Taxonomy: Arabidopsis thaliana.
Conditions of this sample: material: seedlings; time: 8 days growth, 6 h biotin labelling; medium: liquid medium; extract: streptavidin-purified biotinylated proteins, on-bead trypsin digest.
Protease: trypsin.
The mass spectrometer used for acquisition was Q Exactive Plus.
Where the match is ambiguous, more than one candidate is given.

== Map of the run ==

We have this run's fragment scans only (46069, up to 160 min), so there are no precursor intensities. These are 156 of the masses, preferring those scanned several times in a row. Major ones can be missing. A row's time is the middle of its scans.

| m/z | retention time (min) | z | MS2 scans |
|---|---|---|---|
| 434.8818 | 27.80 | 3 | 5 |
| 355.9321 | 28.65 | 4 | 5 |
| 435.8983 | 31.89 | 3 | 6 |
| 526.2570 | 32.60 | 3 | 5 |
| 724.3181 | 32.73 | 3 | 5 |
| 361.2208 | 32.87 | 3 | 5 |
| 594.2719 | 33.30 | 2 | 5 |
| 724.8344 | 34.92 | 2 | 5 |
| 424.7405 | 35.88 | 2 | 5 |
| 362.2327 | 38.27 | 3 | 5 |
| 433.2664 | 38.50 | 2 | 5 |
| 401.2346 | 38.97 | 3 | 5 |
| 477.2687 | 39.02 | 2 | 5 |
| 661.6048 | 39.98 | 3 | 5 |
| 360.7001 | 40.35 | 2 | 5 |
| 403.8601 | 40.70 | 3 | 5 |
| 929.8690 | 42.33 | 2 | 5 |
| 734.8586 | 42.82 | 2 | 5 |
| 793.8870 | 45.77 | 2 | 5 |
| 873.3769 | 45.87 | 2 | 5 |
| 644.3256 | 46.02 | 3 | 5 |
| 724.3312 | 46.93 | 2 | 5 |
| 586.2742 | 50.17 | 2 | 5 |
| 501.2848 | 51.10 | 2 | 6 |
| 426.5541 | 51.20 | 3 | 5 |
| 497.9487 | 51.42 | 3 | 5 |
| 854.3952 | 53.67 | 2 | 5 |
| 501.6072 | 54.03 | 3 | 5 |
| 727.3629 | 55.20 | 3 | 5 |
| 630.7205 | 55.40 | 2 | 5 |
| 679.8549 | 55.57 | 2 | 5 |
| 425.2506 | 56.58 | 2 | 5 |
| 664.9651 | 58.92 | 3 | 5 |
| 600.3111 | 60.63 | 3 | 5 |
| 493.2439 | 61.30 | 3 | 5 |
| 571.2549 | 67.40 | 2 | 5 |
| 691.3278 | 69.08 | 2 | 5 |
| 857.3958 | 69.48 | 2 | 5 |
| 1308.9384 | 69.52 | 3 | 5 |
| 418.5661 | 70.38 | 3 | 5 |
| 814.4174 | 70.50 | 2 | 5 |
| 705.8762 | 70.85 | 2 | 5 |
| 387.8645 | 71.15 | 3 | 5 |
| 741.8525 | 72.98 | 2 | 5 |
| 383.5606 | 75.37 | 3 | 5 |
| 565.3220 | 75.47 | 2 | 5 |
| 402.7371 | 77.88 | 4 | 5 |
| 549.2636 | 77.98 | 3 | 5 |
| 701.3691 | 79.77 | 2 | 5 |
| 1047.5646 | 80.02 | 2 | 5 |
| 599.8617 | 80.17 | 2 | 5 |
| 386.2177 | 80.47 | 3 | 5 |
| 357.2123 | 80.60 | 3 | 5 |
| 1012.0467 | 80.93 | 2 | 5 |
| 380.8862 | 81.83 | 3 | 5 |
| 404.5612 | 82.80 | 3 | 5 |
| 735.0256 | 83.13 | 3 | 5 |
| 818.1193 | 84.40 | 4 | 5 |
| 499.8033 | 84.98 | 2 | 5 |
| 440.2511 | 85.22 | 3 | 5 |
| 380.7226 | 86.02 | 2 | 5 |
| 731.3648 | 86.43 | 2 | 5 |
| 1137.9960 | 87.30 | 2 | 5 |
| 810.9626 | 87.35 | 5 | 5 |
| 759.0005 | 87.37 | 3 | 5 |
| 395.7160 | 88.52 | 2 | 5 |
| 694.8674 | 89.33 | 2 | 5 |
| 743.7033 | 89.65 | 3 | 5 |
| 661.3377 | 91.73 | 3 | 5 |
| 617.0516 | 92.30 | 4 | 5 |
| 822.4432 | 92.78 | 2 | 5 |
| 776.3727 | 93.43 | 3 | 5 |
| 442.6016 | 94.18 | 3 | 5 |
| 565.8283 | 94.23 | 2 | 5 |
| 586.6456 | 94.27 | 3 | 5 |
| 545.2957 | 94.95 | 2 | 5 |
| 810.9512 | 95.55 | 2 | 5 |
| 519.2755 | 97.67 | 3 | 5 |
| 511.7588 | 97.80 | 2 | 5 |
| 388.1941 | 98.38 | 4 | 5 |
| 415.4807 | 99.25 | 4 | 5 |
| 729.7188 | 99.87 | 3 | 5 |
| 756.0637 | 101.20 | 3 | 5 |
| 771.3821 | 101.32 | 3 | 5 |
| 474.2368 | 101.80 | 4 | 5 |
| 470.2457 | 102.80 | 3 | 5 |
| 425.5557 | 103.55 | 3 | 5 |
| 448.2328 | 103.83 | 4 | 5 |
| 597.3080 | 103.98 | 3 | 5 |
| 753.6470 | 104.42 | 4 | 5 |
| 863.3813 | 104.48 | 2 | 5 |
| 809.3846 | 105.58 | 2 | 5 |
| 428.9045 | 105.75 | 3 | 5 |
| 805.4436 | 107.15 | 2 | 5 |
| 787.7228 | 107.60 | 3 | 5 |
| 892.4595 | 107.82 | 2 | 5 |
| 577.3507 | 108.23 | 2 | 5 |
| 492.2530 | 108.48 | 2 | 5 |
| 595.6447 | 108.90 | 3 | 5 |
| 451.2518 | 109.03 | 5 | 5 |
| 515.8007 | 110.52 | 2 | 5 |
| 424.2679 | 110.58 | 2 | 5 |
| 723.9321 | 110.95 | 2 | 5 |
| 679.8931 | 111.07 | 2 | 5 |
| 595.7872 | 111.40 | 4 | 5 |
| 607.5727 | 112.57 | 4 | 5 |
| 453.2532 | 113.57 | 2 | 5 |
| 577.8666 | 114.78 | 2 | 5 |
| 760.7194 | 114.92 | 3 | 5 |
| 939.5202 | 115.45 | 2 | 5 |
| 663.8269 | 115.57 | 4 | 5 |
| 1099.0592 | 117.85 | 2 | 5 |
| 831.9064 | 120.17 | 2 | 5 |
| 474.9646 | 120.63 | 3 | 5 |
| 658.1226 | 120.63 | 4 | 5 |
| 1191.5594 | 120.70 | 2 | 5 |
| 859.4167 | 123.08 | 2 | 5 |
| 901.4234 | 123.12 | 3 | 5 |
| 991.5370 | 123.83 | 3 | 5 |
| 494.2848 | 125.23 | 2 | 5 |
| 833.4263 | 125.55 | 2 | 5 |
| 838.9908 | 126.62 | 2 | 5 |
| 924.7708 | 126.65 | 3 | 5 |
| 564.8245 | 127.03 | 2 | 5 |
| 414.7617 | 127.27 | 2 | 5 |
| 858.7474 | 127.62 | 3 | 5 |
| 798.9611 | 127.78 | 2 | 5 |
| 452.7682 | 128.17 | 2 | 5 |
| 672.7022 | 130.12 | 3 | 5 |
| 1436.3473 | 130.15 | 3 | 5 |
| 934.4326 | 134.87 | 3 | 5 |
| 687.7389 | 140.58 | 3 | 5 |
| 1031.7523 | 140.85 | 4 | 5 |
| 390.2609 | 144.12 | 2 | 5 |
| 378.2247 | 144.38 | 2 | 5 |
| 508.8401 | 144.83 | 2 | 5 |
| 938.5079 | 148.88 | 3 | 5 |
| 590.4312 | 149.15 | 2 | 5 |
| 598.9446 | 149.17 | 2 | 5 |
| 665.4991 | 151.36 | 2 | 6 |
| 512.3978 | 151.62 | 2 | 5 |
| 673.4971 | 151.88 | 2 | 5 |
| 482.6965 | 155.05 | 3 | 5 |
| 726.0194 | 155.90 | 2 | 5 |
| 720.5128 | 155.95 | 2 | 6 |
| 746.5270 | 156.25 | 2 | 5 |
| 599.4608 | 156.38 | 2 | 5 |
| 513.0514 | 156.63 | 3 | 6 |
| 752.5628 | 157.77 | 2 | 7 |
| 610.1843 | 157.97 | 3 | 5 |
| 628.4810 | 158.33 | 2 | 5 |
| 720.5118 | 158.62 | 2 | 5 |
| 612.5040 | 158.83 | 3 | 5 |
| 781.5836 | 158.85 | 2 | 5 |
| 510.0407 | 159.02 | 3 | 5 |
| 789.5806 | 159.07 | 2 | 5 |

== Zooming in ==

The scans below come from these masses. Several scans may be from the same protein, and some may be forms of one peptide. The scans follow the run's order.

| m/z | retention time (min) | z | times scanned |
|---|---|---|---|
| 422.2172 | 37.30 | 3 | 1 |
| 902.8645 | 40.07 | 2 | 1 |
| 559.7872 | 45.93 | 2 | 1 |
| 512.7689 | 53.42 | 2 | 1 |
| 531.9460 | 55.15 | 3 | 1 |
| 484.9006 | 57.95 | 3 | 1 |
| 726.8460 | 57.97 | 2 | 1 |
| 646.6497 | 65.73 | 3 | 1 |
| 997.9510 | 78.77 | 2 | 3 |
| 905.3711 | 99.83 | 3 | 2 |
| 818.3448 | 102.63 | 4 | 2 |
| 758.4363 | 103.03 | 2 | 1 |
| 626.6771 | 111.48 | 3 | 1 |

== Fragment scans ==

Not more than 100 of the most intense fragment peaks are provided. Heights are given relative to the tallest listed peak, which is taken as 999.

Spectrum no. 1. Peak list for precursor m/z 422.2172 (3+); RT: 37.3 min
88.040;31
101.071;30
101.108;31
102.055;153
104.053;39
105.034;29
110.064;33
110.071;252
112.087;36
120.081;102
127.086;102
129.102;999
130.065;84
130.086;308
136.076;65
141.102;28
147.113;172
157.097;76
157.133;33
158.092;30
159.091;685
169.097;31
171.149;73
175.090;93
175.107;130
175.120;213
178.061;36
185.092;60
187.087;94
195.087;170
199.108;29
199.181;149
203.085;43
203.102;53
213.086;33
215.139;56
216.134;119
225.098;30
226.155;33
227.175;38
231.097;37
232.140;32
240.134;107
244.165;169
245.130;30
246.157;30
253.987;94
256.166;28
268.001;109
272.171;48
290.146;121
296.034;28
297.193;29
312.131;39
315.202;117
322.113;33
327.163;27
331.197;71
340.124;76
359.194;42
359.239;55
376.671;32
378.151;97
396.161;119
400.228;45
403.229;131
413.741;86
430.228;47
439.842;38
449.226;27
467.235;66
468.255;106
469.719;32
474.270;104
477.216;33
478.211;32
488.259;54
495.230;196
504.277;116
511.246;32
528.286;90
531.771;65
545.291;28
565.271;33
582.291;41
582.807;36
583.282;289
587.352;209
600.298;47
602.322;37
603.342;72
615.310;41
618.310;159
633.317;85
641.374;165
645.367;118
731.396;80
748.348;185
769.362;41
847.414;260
Annotation: 175.120 [y1]; 290.146 [y2]; 403.229 [y3]; 504.277 [y4]; 633.317 [y5]; 748.348 [y6]; 847.414 [y7]; 531.771 [y9++]; 582.291 [y10++]; 203.102 [b2]; 488.259 [b9++]; 158.092 [y1-NH3]; 185.092 [b2-H2O]; 615.310 [b6-NH3]; 175.107 [a2]; 88.040 [immonium D]; 101.108 [immonium K]; 102.055 [immonium E]; 112.087 [immonium R-NH3]
Putative IDs:
1) TTSKVDETLDR, highly likely, 95%

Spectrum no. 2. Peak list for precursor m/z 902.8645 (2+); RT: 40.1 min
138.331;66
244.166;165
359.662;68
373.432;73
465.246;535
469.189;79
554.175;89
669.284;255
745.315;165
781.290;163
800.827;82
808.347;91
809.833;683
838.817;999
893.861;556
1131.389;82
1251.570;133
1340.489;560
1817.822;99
Annotation: -
Putative IDs: none found

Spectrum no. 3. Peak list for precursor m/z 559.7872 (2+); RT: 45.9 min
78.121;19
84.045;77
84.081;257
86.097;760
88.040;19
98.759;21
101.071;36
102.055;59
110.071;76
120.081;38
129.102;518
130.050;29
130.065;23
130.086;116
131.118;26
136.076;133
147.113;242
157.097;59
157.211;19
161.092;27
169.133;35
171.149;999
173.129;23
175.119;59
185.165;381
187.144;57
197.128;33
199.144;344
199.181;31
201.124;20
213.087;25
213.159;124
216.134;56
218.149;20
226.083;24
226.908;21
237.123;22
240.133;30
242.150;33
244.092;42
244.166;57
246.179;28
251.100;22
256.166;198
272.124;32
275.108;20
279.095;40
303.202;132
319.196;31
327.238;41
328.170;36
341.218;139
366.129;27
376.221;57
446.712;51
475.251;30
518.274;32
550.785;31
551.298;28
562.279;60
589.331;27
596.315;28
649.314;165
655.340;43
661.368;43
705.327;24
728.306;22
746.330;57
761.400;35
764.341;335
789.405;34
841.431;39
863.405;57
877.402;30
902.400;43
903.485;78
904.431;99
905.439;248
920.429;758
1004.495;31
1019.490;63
Annotation: 147.113 [y1]; 246.179 [y2]; 303.202 [y3]; 475.251 [y5]; 562.279 [y6]; 649.314 [y7]; 764.341 [y8]; 863.405 [y9]; 920.429 [y10]; 1019.490 [y11]; 199.144 [b2]; 256.166 [b3]; 129.102 [y1-H2O]; 130.086 [y1-NH3]; 746.330 [y8-H2O]; 171.149 [a2]; 550.785 [p-H2O++]; 157.097 [int. VG]; 272.124 [int. GVD]; 84.081 [immonium K-NH3]; 88.040 [immonium D]
Putative IDs:
1) VVGVDSSGDGVK, almost certain, 99%

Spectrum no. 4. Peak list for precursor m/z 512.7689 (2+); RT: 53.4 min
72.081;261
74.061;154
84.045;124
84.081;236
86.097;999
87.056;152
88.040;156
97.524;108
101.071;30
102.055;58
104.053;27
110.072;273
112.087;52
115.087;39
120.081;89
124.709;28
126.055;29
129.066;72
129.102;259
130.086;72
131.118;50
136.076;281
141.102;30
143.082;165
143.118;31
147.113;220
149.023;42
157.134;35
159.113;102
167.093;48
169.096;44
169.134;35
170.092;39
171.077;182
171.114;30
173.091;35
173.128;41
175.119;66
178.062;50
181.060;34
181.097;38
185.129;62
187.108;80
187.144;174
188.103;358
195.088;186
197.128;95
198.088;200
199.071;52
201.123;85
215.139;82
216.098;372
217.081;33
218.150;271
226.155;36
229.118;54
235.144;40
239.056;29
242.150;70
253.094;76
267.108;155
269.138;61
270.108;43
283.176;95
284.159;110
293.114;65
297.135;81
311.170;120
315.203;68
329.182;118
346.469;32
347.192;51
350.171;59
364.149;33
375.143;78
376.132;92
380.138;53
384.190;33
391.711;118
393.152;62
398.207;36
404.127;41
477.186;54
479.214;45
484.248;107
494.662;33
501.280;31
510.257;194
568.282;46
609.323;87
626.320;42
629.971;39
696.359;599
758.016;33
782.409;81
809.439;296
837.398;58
Annotation: 147.113 [y1]; 218.150 [y2]; 347.192 [y3]; 510.257 [y4]; 609.323 [y5]; 696.359 [y6]; 809.439 [y7]; 216.098 [b2]; 329.182 [b3]; 129.102 [y1-H2O]; 130.086 [y1-NH3]; 201.123 [y2-NH3]; 198.088 [b2-H2O]; 199.071 [b2-NH3]; 311.170 [b3-H2O]; 398.207 [b4-H2O]; 87.056 [a1]; 188.103 [a2]; 159.113 [int. SV-CO]; 169.096 [int. SV-H2O]; 187.108 [int. SV]; 187.144 [int. TI-CO]; 197.128 [int. TI-H2O]; 215.139 [int. TI]; 293.114 [int. YE]; 350.171 [int. SVY]; 364.149 [int. YEA]; 479.214 [int. SVYE]; 72.081 [immonium V]; 74.061 [immonium T]; 84.045 [immonium E-H2O]; 84.081 [immonium K-NH3]; 86.097 [immonium L/I]; 102.055 [immonium E]; 136.076 [immonium Y]
Putative IDs:
1) NTISVYEAK, almost certain, 99%

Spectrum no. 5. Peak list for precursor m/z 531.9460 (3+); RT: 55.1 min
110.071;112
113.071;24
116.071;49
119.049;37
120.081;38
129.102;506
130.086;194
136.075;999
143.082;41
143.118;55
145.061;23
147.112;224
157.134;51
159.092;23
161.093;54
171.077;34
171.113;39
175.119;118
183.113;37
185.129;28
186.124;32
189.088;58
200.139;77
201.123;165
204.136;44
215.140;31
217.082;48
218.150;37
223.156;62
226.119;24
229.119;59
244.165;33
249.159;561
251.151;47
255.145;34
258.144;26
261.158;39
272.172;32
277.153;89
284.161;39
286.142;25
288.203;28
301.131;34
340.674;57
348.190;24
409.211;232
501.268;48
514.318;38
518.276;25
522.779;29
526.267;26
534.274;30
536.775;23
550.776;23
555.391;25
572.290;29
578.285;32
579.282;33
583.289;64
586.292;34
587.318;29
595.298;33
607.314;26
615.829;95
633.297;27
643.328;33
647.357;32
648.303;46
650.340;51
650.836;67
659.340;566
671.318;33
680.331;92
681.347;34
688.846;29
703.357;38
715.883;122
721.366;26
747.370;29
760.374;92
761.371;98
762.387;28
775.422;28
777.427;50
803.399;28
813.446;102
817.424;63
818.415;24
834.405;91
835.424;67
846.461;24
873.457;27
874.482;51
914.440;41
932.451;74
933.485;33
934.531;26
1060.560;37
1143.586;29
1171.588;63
Annotation: 147.112 [y1]; 218.150 [y2]; 817.424 [y7]; 409.211 [y7++]; 932.451 [y8]; 587.318 [y10++]; 615.829 [y11++]; 659.340 [y12++]; 715.883 [y13++]; 277.153 [b2]; 777.427 [b7]; 688.846 [b12++]; 129.102 [y1-H2O]; 130.086 [y1-NH3]; 200.139 [y2-H2O]; 201.123 [y2-NH3]; 914.440 [y8-H2O]; 607.314 [y11-NH3++]; 650.340 [y12-H2O++]; 650.836 [y12-NH3++]; 760.374 [b7-NH3]; 522.779 [b9-H2O++]; 680.331 [b12-NH3++]; 249.159 [a2]; 526.267 [p-NH3+++]; 143.082 [int. AA]; 143.118 [int. GL-CO]; 145.061 [int. SG]; 171.113 [int. GL]; 258.144 [int. LSG]; 136.075 [immonium Y]
Putative IDs:
1) YLSGLKDERENAAK, almost certain, 99%

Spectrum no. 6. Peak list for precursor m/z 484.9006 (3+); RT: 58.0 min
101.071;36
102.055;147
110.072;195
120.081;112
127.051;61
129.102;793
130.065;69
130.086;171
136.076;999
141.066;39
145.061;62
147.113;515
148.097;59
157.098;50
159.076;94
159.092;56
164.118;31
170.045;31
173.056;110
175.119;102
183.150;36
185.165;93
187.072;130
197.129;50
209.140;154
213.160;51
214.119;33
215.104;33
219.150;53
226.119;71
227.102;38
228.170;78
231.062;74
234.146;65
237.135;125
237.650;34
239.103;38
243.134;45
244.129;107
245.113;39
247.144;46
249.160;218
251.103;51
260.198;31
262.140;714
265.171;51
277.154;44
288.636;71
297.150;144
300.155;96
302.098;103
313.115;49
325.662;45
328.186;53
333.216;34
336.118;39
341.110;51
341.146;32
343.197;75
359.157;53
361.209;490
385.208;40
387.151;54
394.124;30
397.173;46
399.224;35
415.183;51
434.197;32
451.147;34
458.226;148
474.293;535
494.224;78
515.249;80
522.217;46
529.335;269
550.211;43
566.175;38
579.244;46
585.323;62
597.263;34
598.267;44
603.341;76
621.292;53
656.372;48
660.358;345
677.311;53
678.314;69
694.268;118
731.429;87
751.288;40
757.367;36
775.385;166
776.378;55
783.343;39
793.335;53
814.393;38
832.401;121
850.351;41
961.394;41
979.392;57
Annotation: 147.113 [y1]; 262.140 [y2]; 361.209 [y3]; 474.293 [y4]; 237.650 [y4++]; 603.341 [y5]; 660.358 [y6]; 775.385 [y7]; 832.401 [y8]; 677.311 [y12++]; 228.170 [b2]; 343.197 [b3]; 458.226 [b4]; 621.292 [b5]; 678.314 [b6]; 793.335 [b7]; 397.173 [b7++]; 850.351 [b8]; 979.392 [b9]; 129.102 [y1-H2O]; 130.086 [y1-NH3]; 244.129 [y2-H2O]; 245.113 [y2-NH3]; 585.323 [y5-H2O]; 757.367 [y7-H2O]; 814.393 [y8-H2O]; 961.394 [b9-H2O]; 145.061 [int. GD-CO]; 159.076 [int. GE-CO]; 173.056 [int. GD]; 185.165 [int. LV-CO]; 187.072 [int. GE]; 213.160 [int. LV]; 215.104 [int. VD]; 231.062 [int. DD]; 243.134 [int. EL]; 300.155 [int. GEL]; 302.098 [int. DGE]; 328.186 [int. LVD]; 336.118 [int. DYG]; 359.157 [int. KDD]; 394.124 [int. DDY]; 399.224 [int. GELV]; 415.183 [int. DGEL]; 451.147 [int. DDYG]; 522.217 [int. KDDY]; 102.055 [immonium E]; 136.076 [immonium Y]
Putative IDs:
1) VKDDYGDGELVDK, almost certain, 99%

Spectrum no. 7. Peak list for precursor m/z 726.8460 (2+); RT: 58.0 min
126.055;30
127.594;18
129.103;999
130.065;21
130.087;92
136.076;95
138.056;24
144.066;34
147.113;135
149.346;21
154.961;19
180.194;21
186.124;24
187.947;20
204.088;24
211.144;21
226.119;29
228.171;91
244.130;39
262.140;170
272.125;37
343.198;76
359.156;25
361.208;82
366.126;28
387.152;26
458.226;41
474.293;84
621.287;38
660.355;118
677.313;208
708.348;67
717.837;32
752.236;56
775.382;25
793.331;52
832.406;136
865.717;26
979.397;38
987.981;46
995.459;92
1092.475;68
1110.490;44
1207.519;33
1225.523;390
The same neutral mass as scan 6, in a different charge state and at about the same time. Shared peaks include that scan's y1, y2, y3, y4, y6, y7, y8 and y12++.
Annotation: 147.113 [y1]; 262.140 [y2]; 361.208 [y3]; 474.293 [y4]; 660.355 [y6]; 775.382 [y7]; 832.406 [y8]; 995.459 [y9]; 1110.490 [y10]; 1225.523 [y11]; 677.313 [y12++]; 228.171 [b2]; 343.198 [b3]; 458.226 [b4]; 621.287 [b5]; 793.331 [b7]; 979.397 [b9]; 1092.475 [b10]; 129.103 [y1-H2O]; 130.087 [y1-NH3]; 244.130 [y2-H2O]; 1207.519 [y11-H2O]; 211.144 [b2-NH3]; 717.837 [p-H2O++]; 359.156 [int. KDD]; 136.076 [immonium Y]
Putative IDs:
1) VKDDYGDGELVDK, almost certain, 99%

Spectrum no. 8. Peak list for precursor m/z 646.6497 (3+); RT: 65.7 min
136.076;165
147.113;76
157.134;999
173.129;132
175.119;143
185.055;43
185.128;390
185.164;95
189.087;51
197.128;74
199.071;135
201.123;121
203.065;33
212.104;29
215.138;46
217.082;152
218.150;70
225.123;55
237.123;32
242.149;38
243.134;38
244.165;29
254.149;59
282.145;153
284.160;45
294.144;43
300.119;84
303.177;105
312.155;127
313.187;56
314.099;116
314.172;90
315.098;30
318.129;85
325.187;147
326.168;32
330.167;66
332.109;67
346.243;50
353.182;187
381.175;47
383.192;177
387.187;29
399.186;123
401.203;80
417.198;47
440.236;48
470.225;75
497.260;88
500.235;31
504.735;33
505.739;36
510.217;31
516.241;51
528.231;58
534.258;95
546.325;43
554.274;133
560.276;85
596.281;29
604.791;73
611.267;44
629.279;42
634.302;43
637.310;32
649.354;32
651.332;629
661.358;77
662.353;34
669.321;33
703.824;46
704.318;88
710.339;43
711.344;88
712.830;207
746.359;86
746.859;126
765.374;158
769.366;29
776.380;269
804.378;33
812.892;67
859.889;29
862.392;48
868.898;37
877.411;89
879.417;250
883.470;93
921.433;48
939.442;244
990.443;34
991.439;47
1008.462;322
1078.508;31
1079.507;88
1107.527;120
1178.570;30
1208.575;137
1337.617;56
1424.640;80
Annotation: 175.119 [y1]; 303.177 [y2]; 440.236 [y3]; 497.260 [y4]; 554.274 [y5]; 651.332 [y6]; 326.168 [y6++]; 765.374 [y7]; 383.192 [y7++]; 879.417 [y8]; 1008.462 [y9]; 504.735 [y9++]; 1107.527 [y10]; 1208.575 [y11]; 604.791 [y11++]; 1337.617 [y12]; 1424.640 [y13]; 712.830 [y13++]; 769.366 [y14++]; 812.892 [y15++]; 877.411 [y16++]; 185.128 [b2]; 314.172 [b3]; 401.203 [b4]; 634.302 [y6-NH3]; 862.392 [y8-NH3]; 990.443 [y9-H2O]; 991.439 [y9-NH3]; 596.281 [y11-NH3++]; 703.824 [y13-H2O++]; 704.318 [y13-NH3++]; 804.378 [y15-NH3++]; 868.898 [y16-NH3++]; 157.134 [a2]; 173.129 [int. SI-CO]; 189.087 [int. ES-CO]; 199.071 [int. ES-H2O]; 201.123 [int. SI]; 212.104 [int. NP]; 215.138 [int. IE-CO]; 217.082 [int. ES]; 225.123 [int. IE-H2O]; 243.134 [int. IE]; 300.119 [int. SET-H2O]; 312.155 [int. IES-H2O]; 318.129 [int. SET]; 330.167 [int. IES]; 417.198 [int. ESIS]
Putative IDs:
1) AIESISETVENNPGGHQR, almost certain, 99%

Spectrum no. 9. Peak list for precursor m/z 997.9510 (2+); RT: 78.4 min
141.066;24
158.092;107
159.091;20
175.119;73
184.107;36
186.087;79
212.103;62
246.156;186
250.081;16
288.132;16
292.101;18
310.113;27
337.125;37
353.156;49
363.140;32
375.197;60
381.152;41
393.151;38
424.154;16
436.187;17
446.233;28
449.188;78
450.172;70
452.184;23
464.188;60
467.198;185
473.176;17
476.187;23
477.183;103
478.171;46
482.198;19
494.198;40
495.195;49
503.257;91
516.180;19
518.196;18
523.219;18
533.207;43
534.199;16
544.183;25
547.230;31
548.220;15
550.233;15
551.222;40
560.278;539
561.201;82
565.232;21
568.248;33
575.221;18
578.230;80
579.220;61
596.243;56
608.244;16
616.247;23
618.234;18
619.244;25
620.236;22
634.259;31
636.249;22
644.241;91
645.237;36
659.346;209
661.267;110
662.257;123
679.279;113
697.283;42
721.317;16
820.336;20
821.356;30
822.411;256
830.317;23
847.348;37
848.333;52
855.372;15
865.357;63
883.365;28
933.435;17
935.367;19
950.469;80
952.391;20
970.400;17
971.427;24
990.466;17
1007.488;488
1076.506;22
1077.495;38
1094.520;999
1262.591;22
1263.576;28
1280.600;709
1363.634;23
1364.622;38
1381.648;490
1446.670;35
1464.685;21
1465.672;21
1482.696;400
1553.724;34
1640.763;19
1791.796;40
Annotation: -
Putative IDs: none found

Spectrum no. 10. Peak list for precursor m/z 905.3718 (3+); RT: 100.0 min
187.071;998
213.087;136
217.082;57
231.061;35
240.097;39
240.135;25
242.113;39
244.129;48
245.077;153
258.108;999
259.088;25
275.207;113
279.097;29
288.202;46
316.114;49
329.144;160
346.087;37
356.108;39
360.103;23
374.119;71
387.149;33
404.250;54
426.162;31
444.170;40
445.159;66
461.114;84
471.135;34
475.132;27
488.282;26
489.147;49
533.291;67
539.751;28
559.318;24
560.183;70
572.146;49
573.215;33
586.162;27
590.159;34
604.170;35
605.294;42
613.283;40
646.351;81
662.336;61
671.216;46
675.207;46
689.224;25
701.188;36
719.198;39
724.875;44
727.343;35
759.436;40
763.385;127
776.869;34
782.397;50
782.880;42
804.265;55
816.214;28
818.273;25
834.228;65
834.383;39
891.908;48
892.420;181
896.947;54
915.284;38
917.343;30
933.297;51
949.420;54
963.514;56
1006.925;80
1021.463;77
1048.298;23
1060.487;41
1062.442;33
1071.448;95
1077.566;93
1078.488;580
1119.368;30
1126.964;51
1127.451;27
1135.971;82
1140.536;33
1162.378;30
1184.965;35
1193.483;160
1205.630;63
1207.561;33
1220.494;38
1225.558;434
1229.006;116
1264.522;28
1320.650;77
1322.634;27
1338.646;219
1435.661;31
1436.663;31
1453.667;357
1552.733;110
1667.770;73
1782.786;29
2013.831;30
Annotation: 275.207 [y2]; 404.250 [y3]; 533.291 [y4]; 662.336 [y5]; 763.385 [y6]; 892.420 [y7]; 1021.463 [y8]; 1078.488 [y9]; 539.751 [y9++]; 1225.558 [y10]; 613.283 [y10++]; 1338.646 [y11]; 1453.667 [y12]; 727.343 [y12++]; 1552.733 [y13]; 776.869 [y13++]; 1667.770 [y14]; 834.383 [y14++]; 1782.786 [y15]; 891.908 [y15++]; 949.420 [y16++]; 1006.925 [y17++]; 1071.448 [y18++]; 1135.971 [y19++]; 1193.483 [y20++]; 1229.006 [y21++]; 1264.522 [y22++]; 187.071 [b2]; 258.108 [b3]; 329.144 [b4]; 444.170 [b5]; 573.215 [b6]; 1162.378 [b11]; 1060.487 [y9-H2O]; 1207.561 [y10-H2O]; 1320.650 [y11-H2O]; 1435.661 [y12-H2O]; 1436.663 [y12-NH3]; 1062.442 [y18-H2O++]; 1126.964 [y19-H2O++]; 1127.451 [y19-NH3++]; 1184.965 [y20-NH3++]; 1220.494 [y21-NH3++]; 240.097 [b3-H2O]; 426.162 [b5-H2O]; 217.082 [int. DE-CO]; 231.061 [int. DD]; 245.077 [int. DE]; 316.114 [int. ADE]; 346.087 [int. DDD]; 356.108 [int. DEE-H2O]; 360.103 [int. EDD]; 374.119 [int. DEE]; 387.149 [int. AADE]; 445.159 [int. ADEE]; 461.114 [int. DDDD]; 475.132 [int. EDDD]; 489.147 [int. DEED]
Putative IDs:
1) DAAADEEDDDDVDLFGEETEEEKK, almost certain, 99%

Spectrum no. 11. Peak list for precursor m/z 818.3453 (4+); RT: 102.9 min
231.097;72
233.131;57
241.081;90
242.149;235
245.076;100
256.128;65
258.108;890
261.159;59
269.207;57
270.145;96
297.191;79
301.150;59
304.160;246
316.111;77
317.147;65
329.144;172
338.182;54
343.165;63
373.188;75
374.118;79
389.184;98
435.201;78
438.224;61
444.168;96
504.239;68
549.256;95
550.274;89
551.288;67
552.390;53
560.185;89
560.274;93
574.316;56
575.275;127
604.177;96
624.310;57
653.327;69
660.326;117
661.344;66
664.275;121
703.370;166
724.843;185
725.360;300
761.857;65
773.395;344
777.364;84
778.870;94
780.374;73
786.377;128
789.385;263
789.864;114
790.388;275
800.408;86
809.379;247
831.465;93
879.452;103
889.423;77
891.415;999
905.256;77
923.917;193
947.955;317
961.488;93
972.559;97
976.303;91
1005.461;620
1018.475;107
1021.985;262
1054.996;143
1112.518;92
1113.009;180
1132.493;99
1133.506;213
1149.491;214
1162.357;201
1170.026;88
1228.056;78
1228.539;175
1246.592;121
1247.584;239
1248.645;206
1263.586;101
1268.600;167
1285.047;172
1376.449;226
Compared with scan 10, the neutral mass is about 556.26 Da heavier. Recurring here: scan 10's b3, b4, b5 and b11. Moved by the same mass, divided by the ion's charge: scan 10's y2 to 831.465 (y7 here), y10++ to 891.415 (y15++ here), y12++ to 1005.461 (y17++ here), y13++ to 1054.996 (y18++ here), y14++ to 1112.518 (y19++ here).
Annotation: 304.160 [y2]; 504.239 [y4]; 575.275 [y5]; 703.370 [y6]; 831.465 [y7]; 660.326 [y11++]; 724.843 [y12++]; 891.415 [y15++]; 947.955 [y16++]; 1005.461 [y17++]; 1054.996 [y18++]; 1112.518 [y19++]; 1170.026 [y20++]; 1285.047 [y22++]; 258.108 [b3]; 329.144 [b4]; 444.168 [b5]; 1162.357 [b11]; 1376.449 [b13]; 301.150 [a4]; 231.097 [int. ET]; 245.076 [int. DE]; 261.159 [int. LF]; 316.111 [int. ADE]; 374.118 [int. DEE]
Putative IDs:
1) DAAADEEDDDDVDLFGEETEEEKKAAEER, almost certain, 99%
Probably co-isolated: LGAM(+15.99)LDEDPQLMER (2+, m/z 817.38): 242.149 [b3]; 389.184 [b4]; 435.201 [y3]; 773.395 [y6]; 1132.493 [y9]

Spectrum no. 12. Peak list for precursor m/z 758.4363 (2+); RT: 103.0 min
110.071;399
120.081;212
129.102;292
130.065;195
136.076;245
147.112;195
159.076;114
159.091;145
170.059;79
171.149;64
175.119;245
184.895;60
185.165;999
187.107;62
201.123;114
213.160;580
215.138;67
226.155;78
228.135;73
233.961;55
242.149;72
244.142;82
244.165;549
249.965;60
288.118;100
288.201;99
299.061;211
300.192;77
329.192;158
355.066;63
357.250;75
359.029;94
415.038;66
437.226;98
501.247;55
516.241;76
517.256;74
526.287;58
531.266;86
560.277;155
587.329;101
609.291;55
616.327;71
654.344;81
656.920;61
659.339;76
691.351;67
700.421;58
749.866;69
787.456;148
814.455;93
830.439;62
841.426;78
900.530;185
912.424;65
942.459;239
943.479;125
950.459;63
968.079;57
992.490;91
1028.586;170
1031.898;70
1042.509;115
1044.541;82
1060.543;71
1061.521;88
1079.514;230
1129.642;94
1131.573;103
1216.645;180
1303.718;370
Annotation: 147.112 [y1]; 244.165 [y2]; 357.250 [y3]; 587.329 [y5]; 700.421 [y6]; 787.456 [y7]; 900.530 [y8]; 1028.586 [y10]; 1129.642 [y11]; 1303.718 [y13]; 213.160 [b2]; 300.192 [b3]; 616.327 [b7]; 129.102 [y1-H2O]; 226.155 [y2-H2O]; 185.165 [a2]; 242.149 [int. GAL]
Putative IDs:
1) IVSSTGALSLTEIPK, almost certain, 99%

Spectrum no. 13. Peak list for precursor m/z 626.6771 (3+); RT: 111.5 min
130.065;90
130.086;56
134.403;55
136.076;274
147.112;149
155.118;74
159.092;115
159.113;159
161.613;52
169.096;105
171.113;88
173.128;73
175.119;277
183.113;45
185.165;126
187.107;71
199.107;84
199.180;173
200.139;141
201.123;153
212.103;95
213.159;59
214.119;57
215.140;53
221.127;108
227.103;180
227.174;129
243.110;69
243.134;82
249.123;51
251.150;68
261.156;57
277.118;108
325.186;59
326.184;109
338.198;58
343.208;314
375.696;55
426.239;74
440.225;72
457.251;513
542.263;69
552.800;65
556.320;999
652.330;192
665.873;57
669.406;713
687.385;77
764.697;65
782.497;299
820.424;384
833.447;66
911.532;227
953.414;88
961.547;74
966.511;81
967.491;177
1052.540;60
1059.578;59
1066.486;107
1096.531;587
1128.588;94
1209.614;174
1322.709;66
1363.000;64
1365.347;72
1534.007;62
Annotation: 175.119 [y1]; 343.208 [y3]; 457.251 [y4]; 556.320 [y5]; 669.406 [y6]; 782.497 [y7]; 911.532 [y8]; 200.139 [b2]; 426.239 [b4]; 652.330 [b6]; 820.424 [b8]; 967.491 [b9]; 1096.531 [b10]; 1209.614 [b11]; 1322.709 [b12]; 326.184 [y3-NH3]; 440.225 [y4-NH3]; 183.113 [b2-NH3]; 169.096 [int. AP]; 185.165 [int. LV-CO]; 199.107 [int. PE-CO]; 199.180 [int. IL-CO]; 212.103 [int. NP]; 213.159 [int. LV]; 214.119 [int. VN]; 215.140 [int. EI-CO]; 227.103 [int. PE]; 227.174 [int. IL]; 243.134 [int. EI]; 249.123 [int. FE-CO]; 277.118 [int. FE]; 542.263 [int. PEPAF]
Putative IDs:
1) KAPEPEPAFEILVNPAR, almost certain, 99%

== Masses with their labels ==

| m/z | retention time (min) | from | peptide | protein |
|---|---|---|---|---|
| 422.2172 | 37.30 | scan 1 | TTSKVDETLDR | PGD3 (or a close relative) |
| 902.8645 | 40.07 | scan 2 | unassigned | - |
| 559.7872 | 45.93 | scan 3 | VVGVDSSGDGVK | LPD2 |
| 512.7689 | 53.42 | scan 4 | NTISVYEAK | SEC5B |
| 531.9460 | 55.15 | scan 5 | YLSGLKDERENAAK | PGD3 (or a close relative) |
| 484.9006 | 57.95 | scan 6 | VKDDYGDGELVDK | PGD3 |
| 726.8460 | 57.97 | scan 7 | VKDDYGDGELVDK | PGD3 |
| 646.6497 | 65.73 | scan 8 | AIESISETVENNPGGHQR | SEC5B |
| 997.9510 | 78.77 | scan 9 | unassigned | - |
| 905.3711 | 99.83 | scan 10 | DAAADEEDDDDVDLFGEETEEEKK | At1g30230 |
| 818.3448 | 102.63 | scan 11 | DAAADEEDDDDVDLFGEETEEEKKAAEER | At1g30230 |
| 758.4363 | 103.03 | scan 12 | IVSSTGALSLTEIPK | LPD2 |
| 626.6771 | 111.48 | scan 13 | KAPEPEPAFEILVNPAR | RPN2A |

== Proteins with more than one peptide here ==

- Scans 1, 5, 6 and 7: 3 peptides of 6-phosphogluconate dehydrogenase, decarboxylating 3, chloroplastic (PGD3, Q9FFR3). These scans cover residues 38-48, 246-258 and 294-307 of its 487 residues. 2 of the peptides could also come from a close relative.
- Scans 3 and 12: 2 peptides of Dihydrolipoyl dehydrogenase 2, mitochondrial (LPD2, Q9M5K2). These scans cover residues 201-215 and 278-289 of its 507 residues.
- Scans 4 and 8: 2 peptides of Exocyst complex component SEC5B (SEC5B, F4HWE6). These scans cover residues 585-593 and 978-995 of its 1090 residues.
- Scans 10 and 11: 2 peptides of Elongation factor 1-delta 1 (At1g30230, P48006). These scans cover residues 99-127 of its 231 residues.